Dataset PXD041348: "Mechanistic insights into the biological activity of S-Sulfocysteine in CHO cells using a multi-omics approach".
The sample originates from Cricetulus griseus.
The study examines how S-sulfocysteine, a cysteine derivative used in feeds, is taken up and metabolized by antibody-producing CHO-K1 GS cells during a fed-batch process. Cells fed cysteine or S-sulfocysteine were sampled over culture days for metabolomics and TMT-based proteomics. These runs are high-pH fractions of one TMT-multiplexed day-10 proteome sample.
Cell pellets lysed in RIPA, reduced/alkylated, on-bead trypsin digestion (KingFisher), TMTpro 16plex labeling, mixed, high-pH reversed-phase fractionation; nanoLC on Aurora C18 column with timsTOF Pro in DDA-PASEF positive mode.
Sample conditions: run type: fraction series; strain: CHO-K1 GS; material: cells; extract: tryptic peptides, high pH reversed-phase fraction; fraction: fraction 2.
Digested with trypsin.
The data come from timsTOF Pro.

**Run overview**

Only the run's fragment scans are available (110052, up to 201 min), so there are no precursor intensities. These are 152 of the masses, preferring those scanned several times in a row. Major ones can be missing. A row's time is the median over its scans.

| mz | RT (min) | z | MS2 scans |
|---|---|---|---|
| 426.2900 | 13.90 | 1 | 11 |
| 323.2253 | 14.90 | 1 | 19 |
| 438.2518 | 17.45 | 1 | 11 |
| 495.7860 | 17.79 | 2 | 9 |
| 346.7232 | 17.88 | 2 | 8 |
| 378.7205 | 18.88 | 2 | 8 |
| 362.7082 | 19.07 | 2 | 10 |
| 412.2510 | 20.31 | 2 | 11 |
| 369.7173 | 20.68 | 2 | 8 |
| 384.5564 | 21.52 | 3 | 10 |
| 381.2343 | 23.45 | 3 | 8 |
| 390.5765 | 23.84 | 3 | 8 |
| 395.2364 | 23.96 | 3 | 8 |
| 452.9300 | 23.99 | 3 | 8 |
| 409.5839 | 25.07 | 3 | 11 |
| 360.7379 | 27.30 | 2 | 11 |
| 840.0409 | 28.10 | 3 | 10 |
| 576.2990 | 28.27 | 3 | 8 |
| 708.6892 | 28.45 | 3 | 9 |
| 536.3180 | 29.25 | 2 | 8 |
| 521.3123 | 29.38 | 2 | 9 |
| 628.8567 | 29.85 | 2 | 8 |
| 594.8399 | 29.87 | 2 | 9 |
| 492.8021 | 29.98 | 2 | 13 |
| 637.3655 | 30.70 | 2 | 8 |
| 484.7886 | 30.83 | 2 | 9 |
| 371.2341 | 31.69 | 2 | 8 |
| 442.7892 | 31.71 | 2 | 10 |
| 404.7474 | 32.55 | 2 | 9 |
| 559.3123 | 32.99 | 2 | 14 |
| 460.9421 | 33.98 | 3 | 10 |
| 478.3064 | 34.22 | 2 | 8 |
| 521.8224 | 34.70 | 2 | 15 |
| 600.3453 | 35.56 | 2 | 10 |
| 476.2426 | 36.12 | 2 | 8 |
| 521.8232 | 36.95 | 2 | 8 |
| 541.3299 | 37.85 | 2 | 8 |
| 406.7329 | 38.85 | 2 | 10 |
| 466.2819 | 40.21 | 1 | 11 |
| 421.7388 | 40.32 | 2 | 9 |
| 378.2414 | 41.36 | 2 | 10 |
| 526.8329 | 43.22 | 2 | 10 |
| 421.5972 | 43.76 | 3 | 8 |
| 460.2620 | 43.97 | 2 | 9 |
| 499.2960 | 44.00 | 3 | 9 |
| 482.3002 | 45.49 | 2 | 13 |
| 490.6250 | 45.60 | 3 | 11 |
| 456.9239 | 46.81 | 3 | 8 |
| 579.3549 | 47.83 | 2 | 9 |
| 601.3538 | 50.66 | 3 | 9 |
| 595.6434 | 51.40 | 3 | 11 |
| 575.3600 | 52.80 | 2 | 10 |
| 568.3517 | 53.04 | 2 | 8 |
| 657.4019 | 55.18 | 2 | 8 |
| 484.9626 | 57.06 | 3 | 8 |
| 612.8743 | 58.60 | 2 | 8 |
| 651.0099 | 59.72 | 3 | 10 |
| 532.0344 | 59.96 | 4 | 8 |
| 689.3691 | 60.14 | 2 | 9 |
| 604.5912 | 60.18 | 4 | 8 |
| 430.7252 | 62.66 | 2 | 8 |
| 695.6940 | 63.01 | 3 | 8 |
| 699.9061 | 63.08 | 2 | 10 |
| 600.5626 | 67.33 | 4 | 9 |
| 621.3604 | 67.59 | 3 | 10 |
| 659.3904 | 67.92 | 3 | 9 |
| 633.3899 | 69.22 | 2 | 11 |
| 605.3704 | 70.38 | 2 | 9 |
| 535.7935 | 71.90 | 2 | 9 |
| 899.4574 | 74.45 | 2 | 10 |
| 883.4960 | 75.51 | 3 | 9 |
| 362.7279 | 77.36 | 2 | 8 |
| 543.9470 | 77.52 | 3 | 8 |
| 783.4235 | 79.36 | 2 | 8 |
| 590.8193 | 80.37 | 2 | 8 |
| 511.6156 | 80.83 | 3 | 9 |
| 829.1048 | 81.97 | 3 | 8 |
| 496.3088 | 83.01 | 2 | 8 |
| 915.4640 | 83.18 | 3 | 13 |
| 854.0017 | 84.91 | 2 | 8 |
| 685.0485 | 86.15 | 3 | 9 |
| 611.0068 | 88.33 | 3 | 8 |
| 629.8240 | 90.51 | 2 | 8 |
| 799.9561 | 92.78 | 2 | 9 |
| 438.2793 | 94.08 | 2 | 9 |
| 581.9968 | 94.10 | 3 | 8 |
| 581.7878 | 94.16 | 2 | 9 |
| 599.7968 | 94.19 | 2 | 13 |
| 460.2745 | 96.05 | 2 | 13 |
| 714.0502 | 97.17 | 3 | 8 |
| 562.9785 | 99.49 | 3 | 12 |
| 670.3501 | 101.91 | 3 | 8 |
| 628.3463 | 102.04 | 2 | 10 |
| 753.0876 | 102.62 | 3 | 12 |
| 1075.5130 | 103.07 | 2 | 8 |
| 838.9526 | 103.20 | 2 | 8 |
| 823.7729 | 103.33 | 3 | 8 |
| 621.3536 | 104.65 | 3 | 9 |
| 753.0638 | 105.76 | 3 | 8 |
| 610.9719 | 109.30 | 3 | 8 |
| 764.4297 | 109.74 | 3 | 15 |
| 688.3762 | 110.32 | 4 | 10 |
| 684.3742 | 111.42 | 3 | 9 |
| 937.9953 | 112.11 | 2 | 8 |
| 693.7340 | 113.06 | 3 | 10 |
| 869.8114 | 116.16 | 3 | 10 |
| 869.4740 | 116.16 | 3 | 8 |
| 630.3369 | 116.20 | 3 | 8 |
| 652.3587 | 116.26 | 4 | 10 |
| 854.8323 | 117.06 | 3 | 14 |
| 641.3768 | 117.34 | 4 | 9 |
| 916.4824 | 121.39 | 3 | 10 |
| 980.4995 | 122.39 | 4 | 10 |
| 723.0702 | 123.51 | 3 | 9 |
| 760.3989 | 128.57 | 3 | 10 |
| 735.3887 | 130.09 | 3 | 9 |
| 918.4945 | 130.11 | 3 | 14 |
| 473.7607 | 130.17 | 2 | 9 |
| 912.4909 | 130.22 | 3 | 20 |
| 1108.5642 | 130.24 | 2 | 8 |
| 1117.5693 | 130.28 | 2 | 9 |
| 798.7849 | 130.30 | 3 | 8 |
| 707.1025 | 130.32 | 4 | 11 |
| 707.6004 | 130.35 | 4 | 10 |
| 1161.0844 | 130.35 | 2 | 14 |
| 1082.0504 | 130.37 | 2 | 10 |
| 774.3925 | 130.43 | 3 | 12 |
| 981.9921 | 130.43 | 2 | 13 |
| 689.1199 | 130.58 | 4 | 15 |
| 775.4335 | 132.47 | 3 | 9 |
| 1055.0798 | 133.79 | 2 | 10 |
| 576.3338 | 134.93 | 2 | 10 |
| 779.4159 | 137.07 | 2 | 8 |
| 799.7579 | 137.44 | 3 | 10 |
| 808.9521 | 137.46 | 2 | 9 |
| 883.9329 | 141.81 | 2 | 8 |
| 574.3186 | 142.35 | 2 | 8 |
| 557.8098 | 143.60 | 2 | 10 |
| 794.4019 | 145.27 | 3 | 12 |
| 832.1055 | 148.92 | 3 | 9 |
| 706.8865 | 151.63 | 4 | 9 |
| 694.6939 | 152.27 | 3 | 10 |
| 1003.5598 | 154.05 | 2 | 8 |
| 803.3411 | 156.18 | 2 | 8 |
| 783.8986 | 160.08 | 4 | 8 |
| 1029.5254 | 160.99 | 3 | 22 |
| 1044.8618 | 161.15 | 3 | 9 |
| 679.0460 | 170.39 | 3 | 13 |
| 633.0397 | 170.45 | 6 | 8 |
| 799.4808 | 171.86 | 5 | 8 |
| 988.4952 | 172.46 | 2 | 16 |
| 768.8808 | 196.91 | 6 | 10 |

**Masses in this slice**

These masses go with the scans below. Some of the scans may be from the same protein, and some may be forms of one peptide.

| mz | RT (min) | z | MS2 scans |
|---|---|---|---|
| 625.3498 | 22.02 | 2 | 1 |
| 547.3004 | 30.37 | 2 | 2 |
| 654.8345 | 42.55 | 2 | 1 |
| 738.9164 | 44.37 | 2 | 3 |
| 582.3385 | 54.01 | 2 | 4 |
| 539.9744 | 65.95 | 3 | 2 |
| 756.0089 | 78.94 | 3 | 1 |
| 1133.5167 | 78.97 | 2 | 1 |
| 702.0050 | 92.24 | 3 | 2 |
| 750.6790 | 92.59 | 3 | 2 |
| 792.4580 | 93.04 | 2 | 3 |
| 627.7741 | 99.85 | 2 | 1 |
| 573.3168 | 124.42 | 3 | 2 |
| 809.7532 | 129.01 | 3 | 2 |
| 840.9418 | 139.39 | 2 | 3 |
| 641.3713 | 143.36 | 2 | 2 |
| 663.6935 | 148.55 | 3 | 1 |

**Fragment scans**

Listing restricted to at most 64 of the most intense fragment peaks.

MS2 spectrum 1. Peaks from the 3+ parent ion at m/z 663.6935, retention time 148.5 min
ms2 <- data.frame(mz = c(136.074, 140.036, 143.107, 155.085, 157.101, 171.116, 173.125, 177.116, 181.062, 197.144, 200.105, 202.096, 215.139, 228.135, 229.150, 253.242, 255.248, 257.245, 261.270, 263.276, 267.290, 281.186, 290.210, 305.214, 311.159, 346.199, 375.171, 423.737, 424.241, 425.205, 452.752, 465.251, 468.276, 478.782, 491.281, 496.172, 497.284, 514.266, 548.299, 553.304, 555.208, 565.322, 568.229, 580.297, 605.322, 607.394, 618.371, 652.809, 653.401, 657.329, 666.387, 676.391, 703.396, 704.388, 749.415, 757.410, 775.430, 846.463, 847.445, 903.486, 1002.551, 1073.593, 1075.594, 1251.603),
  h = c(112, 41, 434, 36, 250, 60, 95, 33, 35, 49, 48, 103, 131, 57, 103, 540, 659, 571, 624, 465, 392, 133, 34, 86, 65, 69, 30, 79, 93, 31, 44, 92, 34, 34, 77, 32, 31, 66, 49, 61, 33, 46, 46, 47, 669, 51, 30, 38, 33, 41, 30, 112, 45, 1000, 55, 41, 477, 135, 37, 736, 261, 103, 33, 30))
Best candidate: [+304.2071]-ADGGVAAGVAVLDNPYPV
Confidence: confident
Competing matches: none
Protein: Glutathione synthetase (Gss, G3HAP7)
Assignments: {"215.139": "y2", "491.281": "b2", "548.299": "b3", "605.322": "b4", "704.388": "b5", "775.430": "b6", "846.463": "b7", "903.486": "b8", "1002.551": "b9", "1073.593": "b10", "757.410": "b6-H2O", "676.391": "a5", "200.105": "AAG internal", "228.135": "GVA internal", "136.074": "Y immonium", "305.214": "intact tag"}

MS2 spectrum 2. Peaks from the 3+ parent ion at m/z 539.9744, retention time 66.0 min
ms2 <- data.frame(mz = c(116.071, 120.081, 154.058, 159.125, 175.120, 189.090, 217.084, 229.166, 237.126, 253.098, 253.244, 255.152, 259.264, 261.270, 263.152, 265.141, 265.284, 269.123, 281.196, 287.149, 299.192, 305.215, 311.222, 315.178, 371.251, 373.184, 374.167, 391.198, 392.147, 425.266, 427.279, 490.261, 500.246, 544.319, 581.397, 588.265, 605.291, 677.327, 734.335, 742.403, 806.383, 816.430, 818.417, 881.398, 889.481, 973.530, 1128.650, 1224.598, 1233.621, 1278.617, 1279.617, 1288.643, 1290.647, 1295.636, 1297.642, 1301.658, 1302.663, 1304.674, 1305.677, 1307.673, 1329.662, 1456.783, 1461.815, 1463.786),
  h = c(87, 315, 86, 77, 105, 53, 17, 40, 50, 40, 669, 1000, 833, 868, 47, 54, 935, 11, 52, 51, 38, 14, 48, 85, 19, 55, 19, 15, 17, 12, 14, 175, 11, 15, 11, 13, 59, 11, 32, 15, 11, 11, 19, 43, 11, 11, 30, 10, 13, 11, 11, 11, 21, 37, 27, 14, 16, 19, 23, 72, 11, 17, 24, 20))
Best candidate: [+304.2071]-K[+304.2071]FEDVSER
Confidence: probable
Competing matches: none
Protein: Glutathione synthetase (Gss, G3HAP7)
Assignments: {"175.120": "y1", "391.198": "y3", "490.261": "y4", "605.291": "y5", "734.335": "y6", "881.398": "y7", "1128.650": "b4", "373.184": "y3-H2O", "374.167": "y3-NH3", "237.126": "y4-NH3²⁺", "588.265": "y5-NH3", "120.081": "F immonium", "305.215": "intact tag"}

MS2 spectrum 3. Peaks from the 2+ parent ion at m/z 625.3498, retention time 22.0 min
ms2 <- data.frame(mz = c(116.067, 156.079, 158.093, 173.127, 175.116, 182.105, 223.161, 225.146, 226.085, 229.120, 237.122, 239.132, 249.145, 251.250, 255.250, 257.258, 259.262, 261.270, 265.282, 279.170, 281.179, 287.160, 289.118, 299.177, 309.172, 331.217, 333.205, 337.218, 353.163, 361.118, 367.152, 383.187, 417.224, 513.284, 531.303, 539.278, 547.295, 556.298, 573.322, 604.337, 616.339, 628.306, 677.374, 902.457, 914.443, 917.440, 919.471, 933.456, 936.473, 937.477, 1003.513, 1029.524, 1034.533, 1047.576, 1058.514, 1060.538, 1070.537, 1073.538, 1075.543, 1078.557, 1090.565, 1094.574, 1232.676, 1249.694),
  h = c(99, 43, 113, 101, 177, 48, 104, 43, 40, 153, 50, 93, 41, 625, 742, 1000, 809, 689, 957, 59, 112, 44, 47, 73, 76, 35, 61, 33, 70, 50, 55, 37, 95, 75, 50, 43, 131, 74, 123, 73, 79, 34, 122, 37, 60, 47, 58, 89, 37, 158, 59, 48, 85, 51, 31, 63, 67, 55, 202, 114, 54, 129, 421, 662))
Best candidate: unknown

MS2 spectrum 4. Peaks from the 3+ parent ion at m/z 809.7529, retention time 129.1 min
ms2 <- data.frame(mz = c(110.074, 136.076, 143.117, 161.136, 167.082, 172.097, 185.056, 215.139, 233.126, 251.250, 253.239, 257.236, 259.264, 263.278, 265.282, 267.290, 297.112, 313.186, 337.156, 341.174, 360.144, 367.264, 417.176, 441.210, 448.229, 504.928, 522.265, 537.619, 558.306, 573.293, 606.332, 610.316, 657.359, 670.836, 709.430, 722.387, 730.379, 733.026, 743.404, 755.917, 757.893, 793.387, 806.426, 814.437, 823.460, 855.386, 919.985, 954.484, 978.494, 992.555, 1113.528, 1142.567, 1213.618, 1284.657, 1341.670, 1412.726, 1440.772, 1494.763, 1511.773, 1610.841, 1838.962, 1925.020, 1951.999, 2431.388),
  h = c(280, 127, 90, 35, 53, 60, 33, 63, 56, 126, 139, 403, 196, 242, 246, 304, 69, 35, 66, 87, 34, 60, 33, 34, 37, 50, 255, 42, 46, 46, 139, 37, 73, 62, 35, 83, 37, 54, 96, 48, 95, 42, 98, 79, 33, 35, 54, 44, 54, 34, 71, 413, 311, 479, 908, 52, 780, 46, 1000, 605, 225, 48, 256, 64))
Relative to scan 1, the neutral mass is about 438.18 Da heavier. The peaks in common include scan 1's y2. Moved by the same mass: that scan's b5 to 1142.567 (b9 here), b6 to 1213.618 (b10 here), b7 to 1284.657 (b11 here), b8 to 1341.670 (b12 here), b10 to 1511.773 (b14 here).
Best candidate: [+304.2071]-ATEHADGGVAAGVAVLDNPYPV
Confidence: confident
Competing matches: none
Protein: Glutathione synthetase (Gss, G3HAP7)
Assignments: {"215.139": "y2", "606.332": "b3", "743.404": "b4", "814.437": "b5", "522.265": "b8²⁺", "1142.567": "b9", "1213.618": "b10", "1284.657": "b11", "1341.670": "b12", "1511.773": "b14", "1610.841": "b15", "1838.962": "b17", "919.985": "b17²⁺", "110.074": "H immonium", "136.076": "Y immonium"}

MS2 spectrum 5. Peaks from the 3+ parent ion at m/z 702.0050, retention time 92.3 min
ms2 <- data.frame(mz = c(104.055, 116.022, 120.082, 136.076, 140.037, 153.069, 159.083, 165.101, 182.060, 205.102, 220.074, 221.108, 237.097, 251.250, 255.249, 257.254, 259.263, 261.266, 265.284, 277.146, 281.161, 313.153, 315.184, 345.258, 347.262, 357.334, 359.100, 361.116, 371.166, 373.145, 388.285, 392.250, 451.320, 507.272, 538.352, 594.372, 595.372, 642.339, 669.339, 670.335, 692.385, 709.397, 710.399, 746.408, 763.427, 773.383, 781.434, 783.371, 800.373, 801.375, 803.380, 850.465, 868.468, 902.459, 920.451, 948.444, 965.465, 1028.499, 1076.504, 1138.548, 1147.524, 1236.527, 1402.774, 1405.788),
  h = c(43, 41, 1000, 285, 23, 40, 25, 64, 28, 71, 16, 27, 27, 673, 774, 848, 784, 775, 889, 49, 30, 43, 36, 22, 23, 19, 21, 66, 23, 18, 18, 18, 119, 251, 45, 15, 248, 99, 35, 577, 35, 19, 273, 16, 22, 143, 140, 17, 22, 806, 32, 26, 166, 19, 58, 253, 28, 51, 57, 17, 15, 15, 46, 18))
Best candidate: [+304.2071]-SDYMFQC[+57.0215]SADGSK[+304.2071]
Confidence: confident
Competing matches: none
Protein: Glutathione synthetase (Gss, G3HAP7)
Assignments: {"451.320": "y1", "538.352": "y2", "595.372": "y3", "710.399": "y4", "781.434": "y5", "868.468": "y6", "1028.499": "y7", "392.250": "b1", "507.272": "b2", "670.335": "b3", "801.375": "b4", "948.444": "b5", "1076.504": "b6", "1236.527": "b7", "692.385": "y4-H2O", "763.427": "y5-H2O", "850.465": "y6-H2O", "1138.548": "y8-H2O", "783.371": "b4-H2O", "642.339": "a3", "773.383": "a4", "920.451": "a5", "120.082": "F immonium", "136.076": "Y immonium"}

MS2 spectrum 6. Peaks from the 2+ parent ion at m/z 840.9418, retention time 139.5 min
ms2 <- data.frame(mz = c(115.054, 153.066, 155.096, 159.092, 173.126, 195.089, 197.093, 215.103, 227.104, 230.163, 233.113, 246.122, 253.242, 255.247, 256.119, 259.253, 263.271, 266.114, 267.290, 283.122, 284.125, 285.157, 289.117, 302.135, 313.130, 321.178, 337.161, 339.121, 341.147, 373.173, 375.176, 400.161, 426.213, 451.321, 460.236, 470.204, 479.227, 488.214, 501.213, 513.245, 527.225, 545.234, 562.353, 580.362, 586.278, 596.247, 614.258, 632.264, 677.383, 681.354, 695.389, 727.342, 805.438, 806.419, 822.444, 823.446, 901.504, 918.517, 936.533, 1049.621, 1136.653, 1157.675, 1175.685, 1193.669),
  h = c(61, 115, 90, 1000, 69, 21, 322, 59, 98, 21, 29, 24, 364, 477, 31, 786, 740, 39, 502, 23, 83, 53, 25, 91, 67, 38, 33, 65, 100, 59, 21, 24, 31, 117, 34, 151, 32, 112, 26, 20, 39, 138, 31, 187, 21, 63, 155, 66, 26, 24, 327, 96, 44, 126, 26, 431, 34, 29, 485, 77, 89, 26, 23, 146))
Best candidate: [+42.0106]-ATSWGSILQDEK[+304.2071]
Confidence: confident
Competing matches: none
Protein: Glutathione synthetase (Gss, G3HAP7)
Assignments: {"451.321": "y1", "580.362": "y2", "695.389": "y3", "823.446": "y4", "936.533": "y5", "1049.621": "y6", "1136.653": "y7", "1193.669": "y8", "215.103": "b2", "302.135": "b3", "488.214": "b4", "545.234": "b5", "632.264": "b6", "562.353": "y2-H2O", "677.383": "y3-H2O", "805.438": "y4-H2O", "806.419": "y4-NH3", "918.517": "y5-H2O", "197.093": "b2-H2O", "284.125": "b3-H2O", "470.204": "b4-H2O", "527.225": "b5-H2O", "614.258": "b6-H2O", "727.342": "b7-H2O", "159.092": "W immonium"}

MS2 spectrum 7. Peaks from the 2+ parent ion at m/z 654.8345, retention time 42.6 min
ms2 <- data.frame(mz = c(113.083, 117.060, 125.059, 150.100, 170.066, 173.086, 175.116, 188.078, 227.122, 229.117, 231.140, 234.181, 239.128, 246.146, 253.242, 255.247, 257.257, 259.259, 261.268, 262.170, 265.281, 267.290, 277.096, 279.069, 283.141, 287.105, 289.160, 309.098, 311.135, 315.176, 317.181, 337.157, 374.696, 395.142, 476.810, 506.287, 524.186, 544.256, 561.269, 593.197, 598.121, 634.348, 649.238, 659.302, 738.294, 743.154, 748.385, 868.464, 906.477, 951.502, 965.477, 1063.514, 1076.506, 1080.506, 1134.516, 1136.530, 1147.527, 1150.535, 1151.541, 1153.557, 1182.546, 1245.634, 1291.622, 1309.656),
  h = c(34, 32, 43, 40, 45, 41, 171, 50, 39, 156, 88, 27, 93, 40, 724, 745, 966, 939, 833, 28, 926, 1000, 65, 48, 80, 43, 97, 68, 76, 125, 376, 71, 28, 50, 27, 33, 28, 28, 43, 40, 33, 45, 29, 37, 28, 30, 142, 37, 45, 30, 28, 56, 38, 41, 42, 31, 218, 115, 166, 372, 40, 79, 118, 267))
Best candidate: [+304.2071]-NSQNWEAR
Confidence: possible
Competing matches: none
Protein: Glutathione synthetase (Gss, G3HAP7), if the peptide is right
Assignments: {"175.116": "y1", "561.269": "y4", "506.287": "b2", "634.348": "b3", "748.385": "b4", "1063.514": "b6", "544.256": "y4-NH3"}

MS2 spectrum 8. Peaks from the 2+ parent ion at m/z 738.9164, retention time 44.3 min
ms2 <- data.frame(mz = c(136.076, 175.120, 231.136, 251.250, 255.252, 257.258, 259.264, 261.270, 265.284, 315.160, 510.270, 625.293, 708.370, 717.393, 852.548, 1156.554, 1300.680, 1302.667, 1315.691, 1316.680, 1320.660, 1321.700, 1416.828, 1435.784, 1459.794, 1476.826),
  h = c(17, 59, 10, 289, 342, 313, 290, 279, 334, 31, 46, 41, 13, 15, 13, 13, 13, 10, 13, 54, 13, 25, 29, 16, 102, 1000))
Best candidate: [+304.2071]-K[+304.2071]DDYTAR
Confidence: probable
Competing matches: none
Protein: Glutathione synthetase (Gss, G3HAP7)
Assignments: {"175.120": "y1", "510.270": "y4", "625.293": "y5", "852.548": "b2", "1476.826": "precursor", "136.076": "Y immonium"}

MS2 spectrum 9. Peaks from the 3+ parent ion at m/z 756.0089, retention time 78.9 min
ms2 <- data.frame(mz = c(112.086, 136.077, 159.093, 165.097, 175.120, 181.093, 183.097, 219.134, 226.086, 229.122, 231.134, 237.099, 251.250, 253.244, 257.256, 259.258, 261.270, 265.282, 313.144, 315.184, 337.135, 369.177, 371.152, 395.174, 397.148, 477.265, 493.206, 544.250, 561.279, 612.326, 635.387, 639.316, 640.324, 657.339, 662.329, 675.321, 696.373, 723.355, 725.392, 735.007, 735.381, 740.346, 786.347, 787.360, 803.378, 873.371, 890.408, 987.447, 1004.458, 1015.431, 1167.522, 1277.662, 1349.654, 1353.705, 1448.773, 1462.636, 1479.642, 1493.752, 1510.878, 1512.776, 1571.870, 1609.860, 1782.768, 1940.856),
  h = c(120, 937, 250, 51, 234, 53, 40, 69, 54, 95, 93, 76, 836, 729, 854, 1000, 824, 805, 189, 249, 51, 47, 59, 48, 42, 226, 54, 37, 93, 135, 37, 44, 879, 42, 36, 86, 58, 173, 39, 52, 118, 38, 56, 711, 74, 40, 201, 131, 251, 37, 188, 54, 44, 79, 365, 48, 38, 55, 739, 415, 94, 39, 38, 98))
Best candidate: [+304.2071]-DGYM[+15.9949]PSQYNSQNWEAR
Confidence: confident
Competing matches: none
Protein: Glutathione synthetase (Gss, G3HAP7)
Assignments: {"175.120": "y1", "561.279": "y4", "675.321": "y5", "803.378": "y6", "890.408": "y7", "1004.458": "y8", "1167.522": "y9", "1479.642": "y12", "740.346": "y12²⁺", "477.265": "b2", "640.324": "b3", "787.360": "b4", "544.250": "y4-NH3", "786.347": "y6-NH3", "873.371": "y7-NH3", "987.447": "y8-NH3", "1462.636": "y12-NH3", "612.326": "a3", "493.206": "SQYN internal", "112.086": "R-NH3 immonium", "136.077": "Y immonium", "159.093": "W immonium"}

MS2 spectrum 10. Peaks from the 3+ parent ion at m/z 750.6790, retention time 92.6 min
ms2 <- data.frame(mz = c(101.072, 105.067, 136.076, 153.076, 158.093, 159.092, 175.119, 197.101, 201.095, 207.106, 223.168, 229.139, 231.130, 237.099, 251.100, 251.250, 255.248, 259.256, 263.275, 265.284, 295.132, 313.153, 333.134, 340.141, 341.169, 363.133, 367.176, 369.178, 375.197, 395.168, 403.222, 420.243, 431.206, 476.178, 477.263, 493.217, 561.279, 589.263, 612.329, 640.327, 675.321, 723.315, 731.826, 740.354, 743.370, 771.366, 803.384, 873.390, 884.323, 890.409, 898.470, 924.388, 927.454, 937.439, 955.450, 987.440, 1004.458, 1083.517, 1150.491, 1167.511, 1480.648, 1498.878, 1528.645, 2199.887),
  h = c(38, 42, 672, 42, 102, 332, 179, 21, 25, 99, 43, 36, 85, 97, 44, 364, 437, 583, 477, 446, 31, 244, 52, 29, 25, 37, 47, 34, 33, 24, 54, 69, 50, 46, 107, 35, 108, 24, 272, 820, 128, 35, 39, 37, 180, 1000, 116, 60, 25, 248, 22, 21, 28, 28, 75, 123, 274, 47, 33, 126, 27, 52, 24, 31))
Against scan 9, this peptide measures about 15.99 Da lighter. The peaks in common include scan 9's b3, y1, y4, y5, y6, y7, y8 and y9. Shifted by that mass: that scan's b4 to 771.366.
Best candidate: [+304.2071]-DGYMPSQYNSQNWEAR
Confidence: confident
Competing matches: none
Protein: Glutathione synthetase (Gss, G3HAP7)
Assignments: {"175.119": "y1", "375.197": "y3", "561.279": "y4", "675.321": "y5", "803.384": "y6", "890.409": "y7", "1004.458": "y8", "1167.511": "y9", "420.243": "b1", "477.263": "b2", "640.327": "b3", "771.366": "b4", "955.450": "b6", "1083.517": "b7", "158.093": "y1-NH3", "873.390": "y7-NH3", "987.440": "y8-NH3", "1150.491": "y9-NH3", "731.826": "y12-NH3²⁺", "937.439": "b6-H2O", "612.329": "a3", "743.370": "a4", "927.454": "a6", "313.153": "PSQ internal", "101.072": "Q immonium", "136.076": "Y immonium", "159.092": "W immonium"}

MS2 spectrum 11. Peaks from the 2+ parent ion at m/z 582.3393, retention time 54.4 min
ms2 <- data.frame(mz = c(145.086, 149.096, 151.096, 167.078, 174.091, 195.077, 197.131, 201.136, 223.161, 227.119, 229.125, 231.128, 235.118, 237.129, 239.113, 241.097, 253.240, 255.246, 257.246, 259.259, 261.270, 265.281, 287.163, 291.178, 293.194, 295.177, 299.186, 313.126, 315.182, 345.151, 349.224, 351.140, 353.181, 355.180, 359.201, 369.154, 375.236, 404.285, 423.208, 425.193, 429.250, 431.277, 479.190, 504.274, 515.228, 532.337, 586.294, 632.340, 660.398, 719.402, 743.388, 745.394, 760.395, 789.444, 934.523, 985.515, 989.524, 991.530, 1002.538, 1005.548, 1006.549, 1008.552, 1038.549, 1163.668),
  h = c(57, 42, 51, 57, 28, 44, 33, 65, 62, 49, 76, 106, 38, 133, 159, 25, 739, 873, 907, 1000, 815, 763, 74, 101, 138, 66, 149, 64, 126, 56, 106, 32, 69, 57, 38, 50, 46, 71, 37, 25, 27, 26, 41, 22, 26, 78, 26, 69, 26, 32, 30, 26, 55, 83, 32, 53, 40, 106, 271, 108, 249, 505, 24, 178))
Best candidate: [+304.2071]-VQQELSR
Confidence: possible
Competing matches: [+304.2071]-VQQEISR, possible
Protein: Glutathione synthetase (Gss, G3HAP7)
Assignments under the best match: {"375.236": "y3", "504.274": "y4", "632.340": "y5", "760.395": "y6", "404.285": "b1", "532.337": "b2", "660.398": "b3", "789.444": "b4", "1163.668": "precursor"}

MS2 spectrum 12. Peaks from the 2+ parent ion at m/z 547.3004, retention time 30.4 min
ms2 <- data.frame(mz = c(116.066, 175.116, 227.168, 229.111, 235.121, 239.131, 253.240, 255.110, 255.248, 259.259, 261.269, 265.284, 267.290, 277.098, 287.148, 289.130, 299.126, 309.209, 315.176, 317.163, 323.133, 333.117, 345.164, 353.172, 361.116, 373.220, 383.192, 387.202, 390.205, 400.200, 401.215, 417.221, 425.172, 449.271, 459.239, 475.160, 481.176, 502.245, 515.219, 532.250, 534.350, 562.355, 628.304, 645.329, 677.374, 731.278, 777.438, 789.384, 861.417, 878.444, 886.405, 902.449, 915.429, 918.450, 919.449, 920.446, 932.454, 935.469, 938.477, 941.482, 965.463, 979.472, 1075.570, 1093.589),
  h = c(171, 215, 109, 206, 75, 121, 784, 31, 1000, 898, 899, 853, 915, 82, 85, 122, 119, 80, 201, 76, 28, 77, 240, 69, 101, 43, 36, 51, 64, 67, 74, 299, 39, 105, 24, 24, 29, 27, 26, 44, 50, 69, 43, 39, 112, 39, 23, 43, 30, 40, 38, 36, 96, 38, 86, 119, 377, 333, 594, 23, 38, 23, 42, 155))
Best candidate: [+304.2071]-GSLDQNR
Confidence: probable
Competing matches: none
Protein: Glutathione synthetase (Gss, G3HAP7)
Assignments: {"175.116": "y1", "417.221": "y3", "532.250": "y4", "645.329": "y5", "449.271": "b2", "562.355": "b3", "677.374": "b4", "400.200": "y3-NH3", "515.219": "y4-NH3", "628.304": "y5-NH3", "902.449": "b6-NH3", "534.350": "a3", "1093.589": "precursor"}

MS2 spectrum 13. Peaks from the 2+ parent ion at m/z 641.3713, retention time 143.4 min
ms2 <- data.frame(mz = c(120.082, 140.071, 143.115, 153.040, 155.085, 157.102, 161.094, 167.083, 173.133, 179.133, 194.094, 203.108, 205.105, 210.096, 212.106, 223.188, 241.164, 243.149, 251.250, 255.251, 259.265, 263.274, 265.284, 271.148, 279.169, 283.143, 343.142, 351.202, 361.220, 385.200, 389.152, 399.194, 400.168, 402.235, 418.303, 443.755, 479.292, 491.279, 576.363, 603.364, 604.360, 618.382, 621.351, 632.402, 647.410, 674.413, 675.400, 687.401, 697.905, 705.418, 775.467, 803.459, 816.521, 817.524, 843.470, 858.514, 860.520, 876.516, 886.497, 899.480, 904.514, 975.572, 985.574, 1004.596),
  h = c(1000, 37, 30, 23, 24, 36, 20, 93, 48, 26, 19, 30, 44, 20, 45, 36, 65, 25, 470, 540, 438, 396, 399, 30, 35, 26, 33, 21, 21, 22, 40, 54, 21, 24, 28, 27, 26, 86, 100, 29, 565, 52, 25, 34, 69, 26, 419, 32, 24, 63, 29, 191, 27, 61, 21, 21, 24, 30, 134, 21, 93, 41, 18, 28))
Best candidate: [+304.2071]-EGIAQTVFL
Confidence: probable
Competing matches: none
Protein: Glutathione synthetase (Gss, G3HAP7)
Assignments: {"279.169": "y2", "479.292": "y4", "491.279": "b2", "604.360": "b3", "675.400": "b4", "803.459": "b5", "904.514": "b6", "886.497": "b6-H2O", "985.574": "b7-H2O", "576.363": "a3", "647.410": "a4", "775.467": "a5", "876.516": "a6", "120.082": "F immonium"}

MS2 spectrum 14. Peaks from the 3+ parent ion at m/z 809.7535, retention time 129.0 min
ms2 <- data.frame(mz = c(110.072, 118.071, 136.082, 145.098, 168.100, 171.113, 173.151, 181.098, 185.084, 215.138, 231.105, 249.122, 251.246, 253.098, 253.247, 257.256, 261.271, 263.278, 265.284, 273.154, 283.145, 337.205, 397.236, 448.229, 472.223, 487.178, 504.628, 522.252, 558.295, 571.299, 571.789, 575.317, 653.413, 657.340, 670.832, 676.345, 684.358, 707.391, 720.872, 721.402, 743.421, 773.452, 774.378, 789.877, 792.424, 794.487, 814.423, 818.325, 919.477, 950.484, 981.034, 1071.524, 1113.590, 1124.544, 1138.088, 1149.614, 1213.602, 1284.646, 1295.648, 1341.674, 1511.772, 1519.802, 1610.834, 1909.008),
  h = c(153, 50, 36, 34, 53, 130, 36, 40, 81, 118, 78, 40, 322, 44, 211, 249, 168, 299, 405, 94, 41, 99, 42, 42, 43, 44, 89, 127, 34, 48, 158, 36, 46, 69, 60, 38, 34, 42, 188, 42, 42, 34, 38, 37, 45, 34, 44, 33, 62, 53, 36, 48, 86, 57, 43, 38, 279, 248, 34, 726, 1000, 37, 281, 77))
The same precursor as scan 4 and at about the same time. Recurring here: scan 4's b5, b8²⁺, b10, b11, b12, b14, b15 and y2.
Best candidate: [+304.2071]-ATEHADGGVAAGVAVLDNPYPV
Confidence: probable
Competing matches: none
Protein: Glutathione synthetase (Gss, G3HAP7)
Assignments: {"215.138": "y2", "814.423": "b5", "522.252": "b8²⁺", "571.789": "b9²⁺", "1213.602": "b10", "1284.646": "b11", "1341.674": "b12", "720.872": "b13²⁺", "1511.772": "b14", "1610.834": "b15", "1124.544": "b9-H2O", "171.113": "VA internal", "110.072": "H immonium"}

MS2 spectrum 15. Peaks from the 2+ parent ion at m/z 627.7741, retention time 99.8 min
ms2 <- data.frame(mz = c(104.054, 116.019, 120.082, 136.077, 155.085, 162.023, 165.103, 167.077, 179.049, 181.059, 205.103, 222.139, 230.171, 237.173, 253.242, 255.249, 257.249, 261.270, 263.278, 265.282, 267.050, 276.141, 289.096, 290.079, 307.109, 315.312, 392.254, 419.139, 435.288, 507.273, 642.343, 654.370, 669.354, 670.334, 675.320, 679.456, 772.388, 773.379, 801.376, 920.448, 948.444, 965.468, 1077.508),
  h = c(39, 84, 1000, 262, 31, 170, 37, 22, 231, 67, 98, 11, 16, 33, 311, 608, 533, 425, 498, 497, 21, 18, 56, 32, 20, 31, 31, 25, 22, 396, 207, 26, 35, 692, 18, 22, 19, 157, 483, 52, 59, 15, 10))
Compared with scan 5, this peptide measures about 849.46 Da lighter. Shared peaks include that scan's b1, b2, b3, b4 and b5.
Best candidate: [+304.2071]-SDYMFQC[+57.0215]
Confidence: confident
Competing matches: none
Protein: Glutathione synthetase (Gss, G3HAP7)
Assignments: {"179.049": "y1", "307.109": "y2", "392.254": "b1", "507.273": "b2", "670.334": "b3", "801.376": "b4", "948.444": "b5", "289.096": "y2-H2O", "290.079": "y2-NH3", "642.343": "a3", "773.379": "a4", "920.448": "a5", "104.054": "M immonium", "120.082": "F immonium", "136.077": "Y immonium"}

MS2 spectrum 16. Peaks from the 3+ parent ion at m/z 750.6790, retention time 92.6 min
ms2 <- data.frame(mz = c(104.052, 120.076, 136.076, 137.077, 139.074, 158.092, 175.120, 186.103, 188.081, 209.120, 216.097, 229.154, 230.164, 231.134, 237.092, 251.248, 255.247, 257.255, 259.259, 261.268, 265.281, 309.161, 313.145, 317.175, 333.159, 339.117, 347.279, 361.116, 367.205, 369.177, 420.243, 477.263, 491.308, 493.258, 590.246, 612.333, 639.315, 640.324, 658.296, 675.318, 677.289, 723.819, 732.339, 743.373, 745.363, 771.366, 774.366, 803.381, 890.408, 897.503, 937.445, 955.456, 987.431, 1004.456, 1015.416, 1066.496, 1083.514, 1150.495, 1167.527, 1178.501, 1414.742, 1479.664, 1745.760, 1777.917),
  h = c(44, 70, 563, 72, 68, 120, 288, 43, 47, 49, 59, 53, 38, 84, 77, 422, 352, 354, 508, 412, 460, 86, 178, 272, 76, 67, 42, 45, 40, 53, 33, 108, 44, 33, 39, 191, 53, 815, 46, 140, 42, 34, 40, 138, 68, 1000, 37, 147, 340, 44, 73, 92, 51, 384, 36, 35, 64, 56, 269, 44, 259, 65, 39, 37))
Same precursor as scan 10 and at about the same time. Shared peaks include scan 10's b6, b7, y1, y5, y6, y7, y8 and y9.
Best candidate: [+304.2071]-DGYMPSQYNSQNWEAR
Confidence: confident
Competing matches: none
Protein: Glutathione synthetase (Gss, G3HAP7)
Assignments: {"175.120": "y1", "675.318": "y5", "803.381": "y6", "890.408": "y7", "1004.456": "y8", "1167.527": "y9", "1479.664": "y12", "420.243": "b1", "477.263": "b2", "640.324": "b3", "771.366": "b4", "955.456": "b6", "1083.514": "b7", "158.092": "y1-NH3", "658.296": "y5-NH3", "987.431": "y8-NH3", "1150.495": "y9-NH3", "937.445": "b6-H2O", "1066.496": "b7-NH3", "612.333": "a3", "743.373": "a4", "216.097": "SQ internal", "677.289": "PSQYNS internal", "104.052": "M immonium", "136.076": "Y immonium"}

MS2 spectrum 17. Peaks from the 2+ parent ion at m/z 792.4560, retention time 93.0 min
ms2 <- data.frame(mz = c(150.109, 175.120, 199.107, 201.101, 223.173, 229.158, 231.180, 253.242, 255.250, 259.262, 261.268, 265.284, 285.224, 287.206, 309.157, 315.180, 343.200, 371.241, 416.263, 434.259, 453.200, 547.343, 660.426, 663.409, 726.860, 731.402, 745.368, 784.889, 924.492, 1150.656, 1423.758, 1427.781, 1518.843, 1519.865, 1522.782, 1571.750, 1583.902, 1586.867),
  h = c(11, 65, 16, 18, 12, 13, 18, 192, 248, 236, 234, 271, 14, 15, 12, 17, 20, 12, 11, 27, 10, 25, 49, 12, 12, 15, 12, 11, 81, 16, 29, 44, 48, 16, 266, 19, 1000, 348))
Best candidate: [+304.2071]-ELLPGQPEAVAR
Confidence: likely
Competing matches: none
Protein: Glutathione synthetase (Gss, G3HAP7), if the peptide is right
Assignments: {"175.120": "y1", "416.263": "y4", "924.492": "y9", "1150.656": "y11", "434.259": "b1", "547.343": "b2", "660.426": "b3"}

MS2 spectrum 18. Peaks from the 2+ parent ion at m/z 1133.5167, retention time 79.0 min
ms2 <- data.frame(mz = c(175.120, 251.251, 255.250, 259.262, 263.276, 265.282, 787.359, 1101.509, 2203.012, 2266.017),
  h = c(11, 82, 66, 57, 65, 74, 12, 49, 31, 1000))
Best candidate: [+304.2071]-DGYM[+15.9949]PSQYNSQNWEAR
Confidence: possible
Competing matches: none
Protein: Glutathione synthetase (Gss, G3HAP7), if the peptide is right
Assignments: {"175.120": "y1", "787.359": "b4", "1101.509": "precursor-CH4SO²⁺", "2266.017": "precursor"}

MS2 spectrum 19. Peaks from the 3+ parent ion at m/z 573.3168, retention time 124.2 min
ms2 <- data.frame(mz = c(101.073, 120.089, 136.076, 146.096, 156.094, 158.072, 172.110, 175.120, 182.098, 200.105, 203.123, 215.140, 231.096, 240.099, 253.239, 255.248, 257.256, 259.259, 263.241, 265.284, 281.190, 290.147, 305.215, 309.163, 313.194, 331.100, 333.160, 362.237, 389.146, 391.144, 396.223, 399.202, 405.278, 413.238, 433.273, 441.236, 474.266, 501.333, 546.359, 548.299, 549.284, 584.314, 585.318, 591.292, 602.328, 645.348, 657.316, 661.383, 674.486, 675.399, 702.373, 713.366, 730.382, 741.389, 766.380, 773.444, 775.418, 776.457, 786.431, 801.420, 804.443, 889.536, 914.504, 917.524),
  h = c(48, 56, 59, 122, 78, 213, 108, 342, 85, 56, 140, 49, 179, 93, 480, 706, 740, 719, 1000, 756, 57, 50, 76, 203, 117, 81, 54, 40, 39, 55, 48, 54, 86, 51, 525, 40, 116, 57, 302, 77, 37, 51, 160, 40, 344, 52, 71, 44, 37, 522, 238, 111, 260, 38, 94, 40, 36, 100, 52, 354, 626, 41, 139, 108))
Best candidate: [+304.2071]-QLEELAQQAIDR
Confidence: confident
Competing matches: none
Protein: Glutathione synthetase (Gss, G3HAP7)
Assignments: {"175.120": "y1", "290.147": "y2", "474.266": "y4", "602.328": "y5", "730.382": "y6", "801.420": "y7", "914.504": "y8", "433.273": "b1", "546.359": "b2", "675.399": "b3", "804.443": "b4", "917.524": "b5", "584.314": "y5-H2O", "713.366": "y6-NH3", "786.431": "b4-H2O", "405.278": "a1", "889.536": "a5", "305.215": "intact tag"}

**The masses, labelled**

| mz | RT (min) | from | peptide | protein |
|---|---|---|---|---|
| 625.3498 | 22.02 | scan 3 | no label | - |
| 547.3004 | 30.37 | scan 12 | [+304.2071]-GSLDQNR | Gss |
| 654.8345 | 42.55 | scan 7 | [+304.2071]-NSQNWEAR (uncertain) | Gss, if the peptide is right |
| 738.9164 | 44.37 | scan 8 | [+304.2071]-K[+304.2071]DDYTAR | Gss |
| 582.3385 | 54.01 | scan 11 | [+304.2071]-VQQELSR (I or L uncertain) | Gss |
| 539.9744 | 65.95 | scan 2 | [+304.2071]-K[+304.2071]FEDVSER | Gss |
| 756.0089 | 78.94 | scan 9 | [+304.2071]-DGYM[+15.9949]PSQYNSQNWEAR | Gss |
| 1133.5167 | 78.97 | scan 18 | [+304.2071]-DGYM[+15.9949]PSQYNSQNWEAR (uncertain) | Gss, if the peptide is right |
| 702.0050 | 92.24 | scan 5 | [+304.2071]-SDYMFQC[+57.0215]SADGSK[+304.2071] | Gss |
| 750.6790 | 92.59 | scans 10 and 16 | [+304.2071]-DGYMPSQYNSQNWEAR | Gss |
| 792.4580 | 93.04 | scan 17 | [+304.2071]-ELLPGQPEAVAR (uncertain) | Gss, if the peptide is right |
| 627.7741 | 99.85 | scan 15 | [+304.2071]-SDYMFQC[+57.0215] | Gss |
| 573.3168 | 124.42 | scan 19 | [+304.2071]-QLEELAQQAIDR | Gss |
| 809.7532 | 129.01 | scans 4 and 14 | [+304.2071]-ATEHADGGVAAGVAVLDNPYPV | Gss |
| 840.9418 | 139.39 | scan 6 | [+42.0106]-ATSWGSILQDEK[+304.2071] | Gss |
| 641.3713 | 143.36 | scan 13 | [+304.2071]-EGIAQTVFL | Gss |
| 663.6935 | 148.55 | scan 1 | [+304.2071]-ADGGVAAGVAVLDNPYPV | Gss |

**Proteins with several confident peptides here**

- Scans 1, 2, 4, 5, 6, 8, 9, 10, 11, 12, 13, 14, 15, 16 and 19: 12 peptides of Glutathione synthetase (Gss, G3HAP7). These scans cover residues 2-25, 96-102, 113-121, 126-138, 238-252, 268-283, 307-313 and 453-474 of its 474 residues. Scans 7, 17 and 18 may belong here too.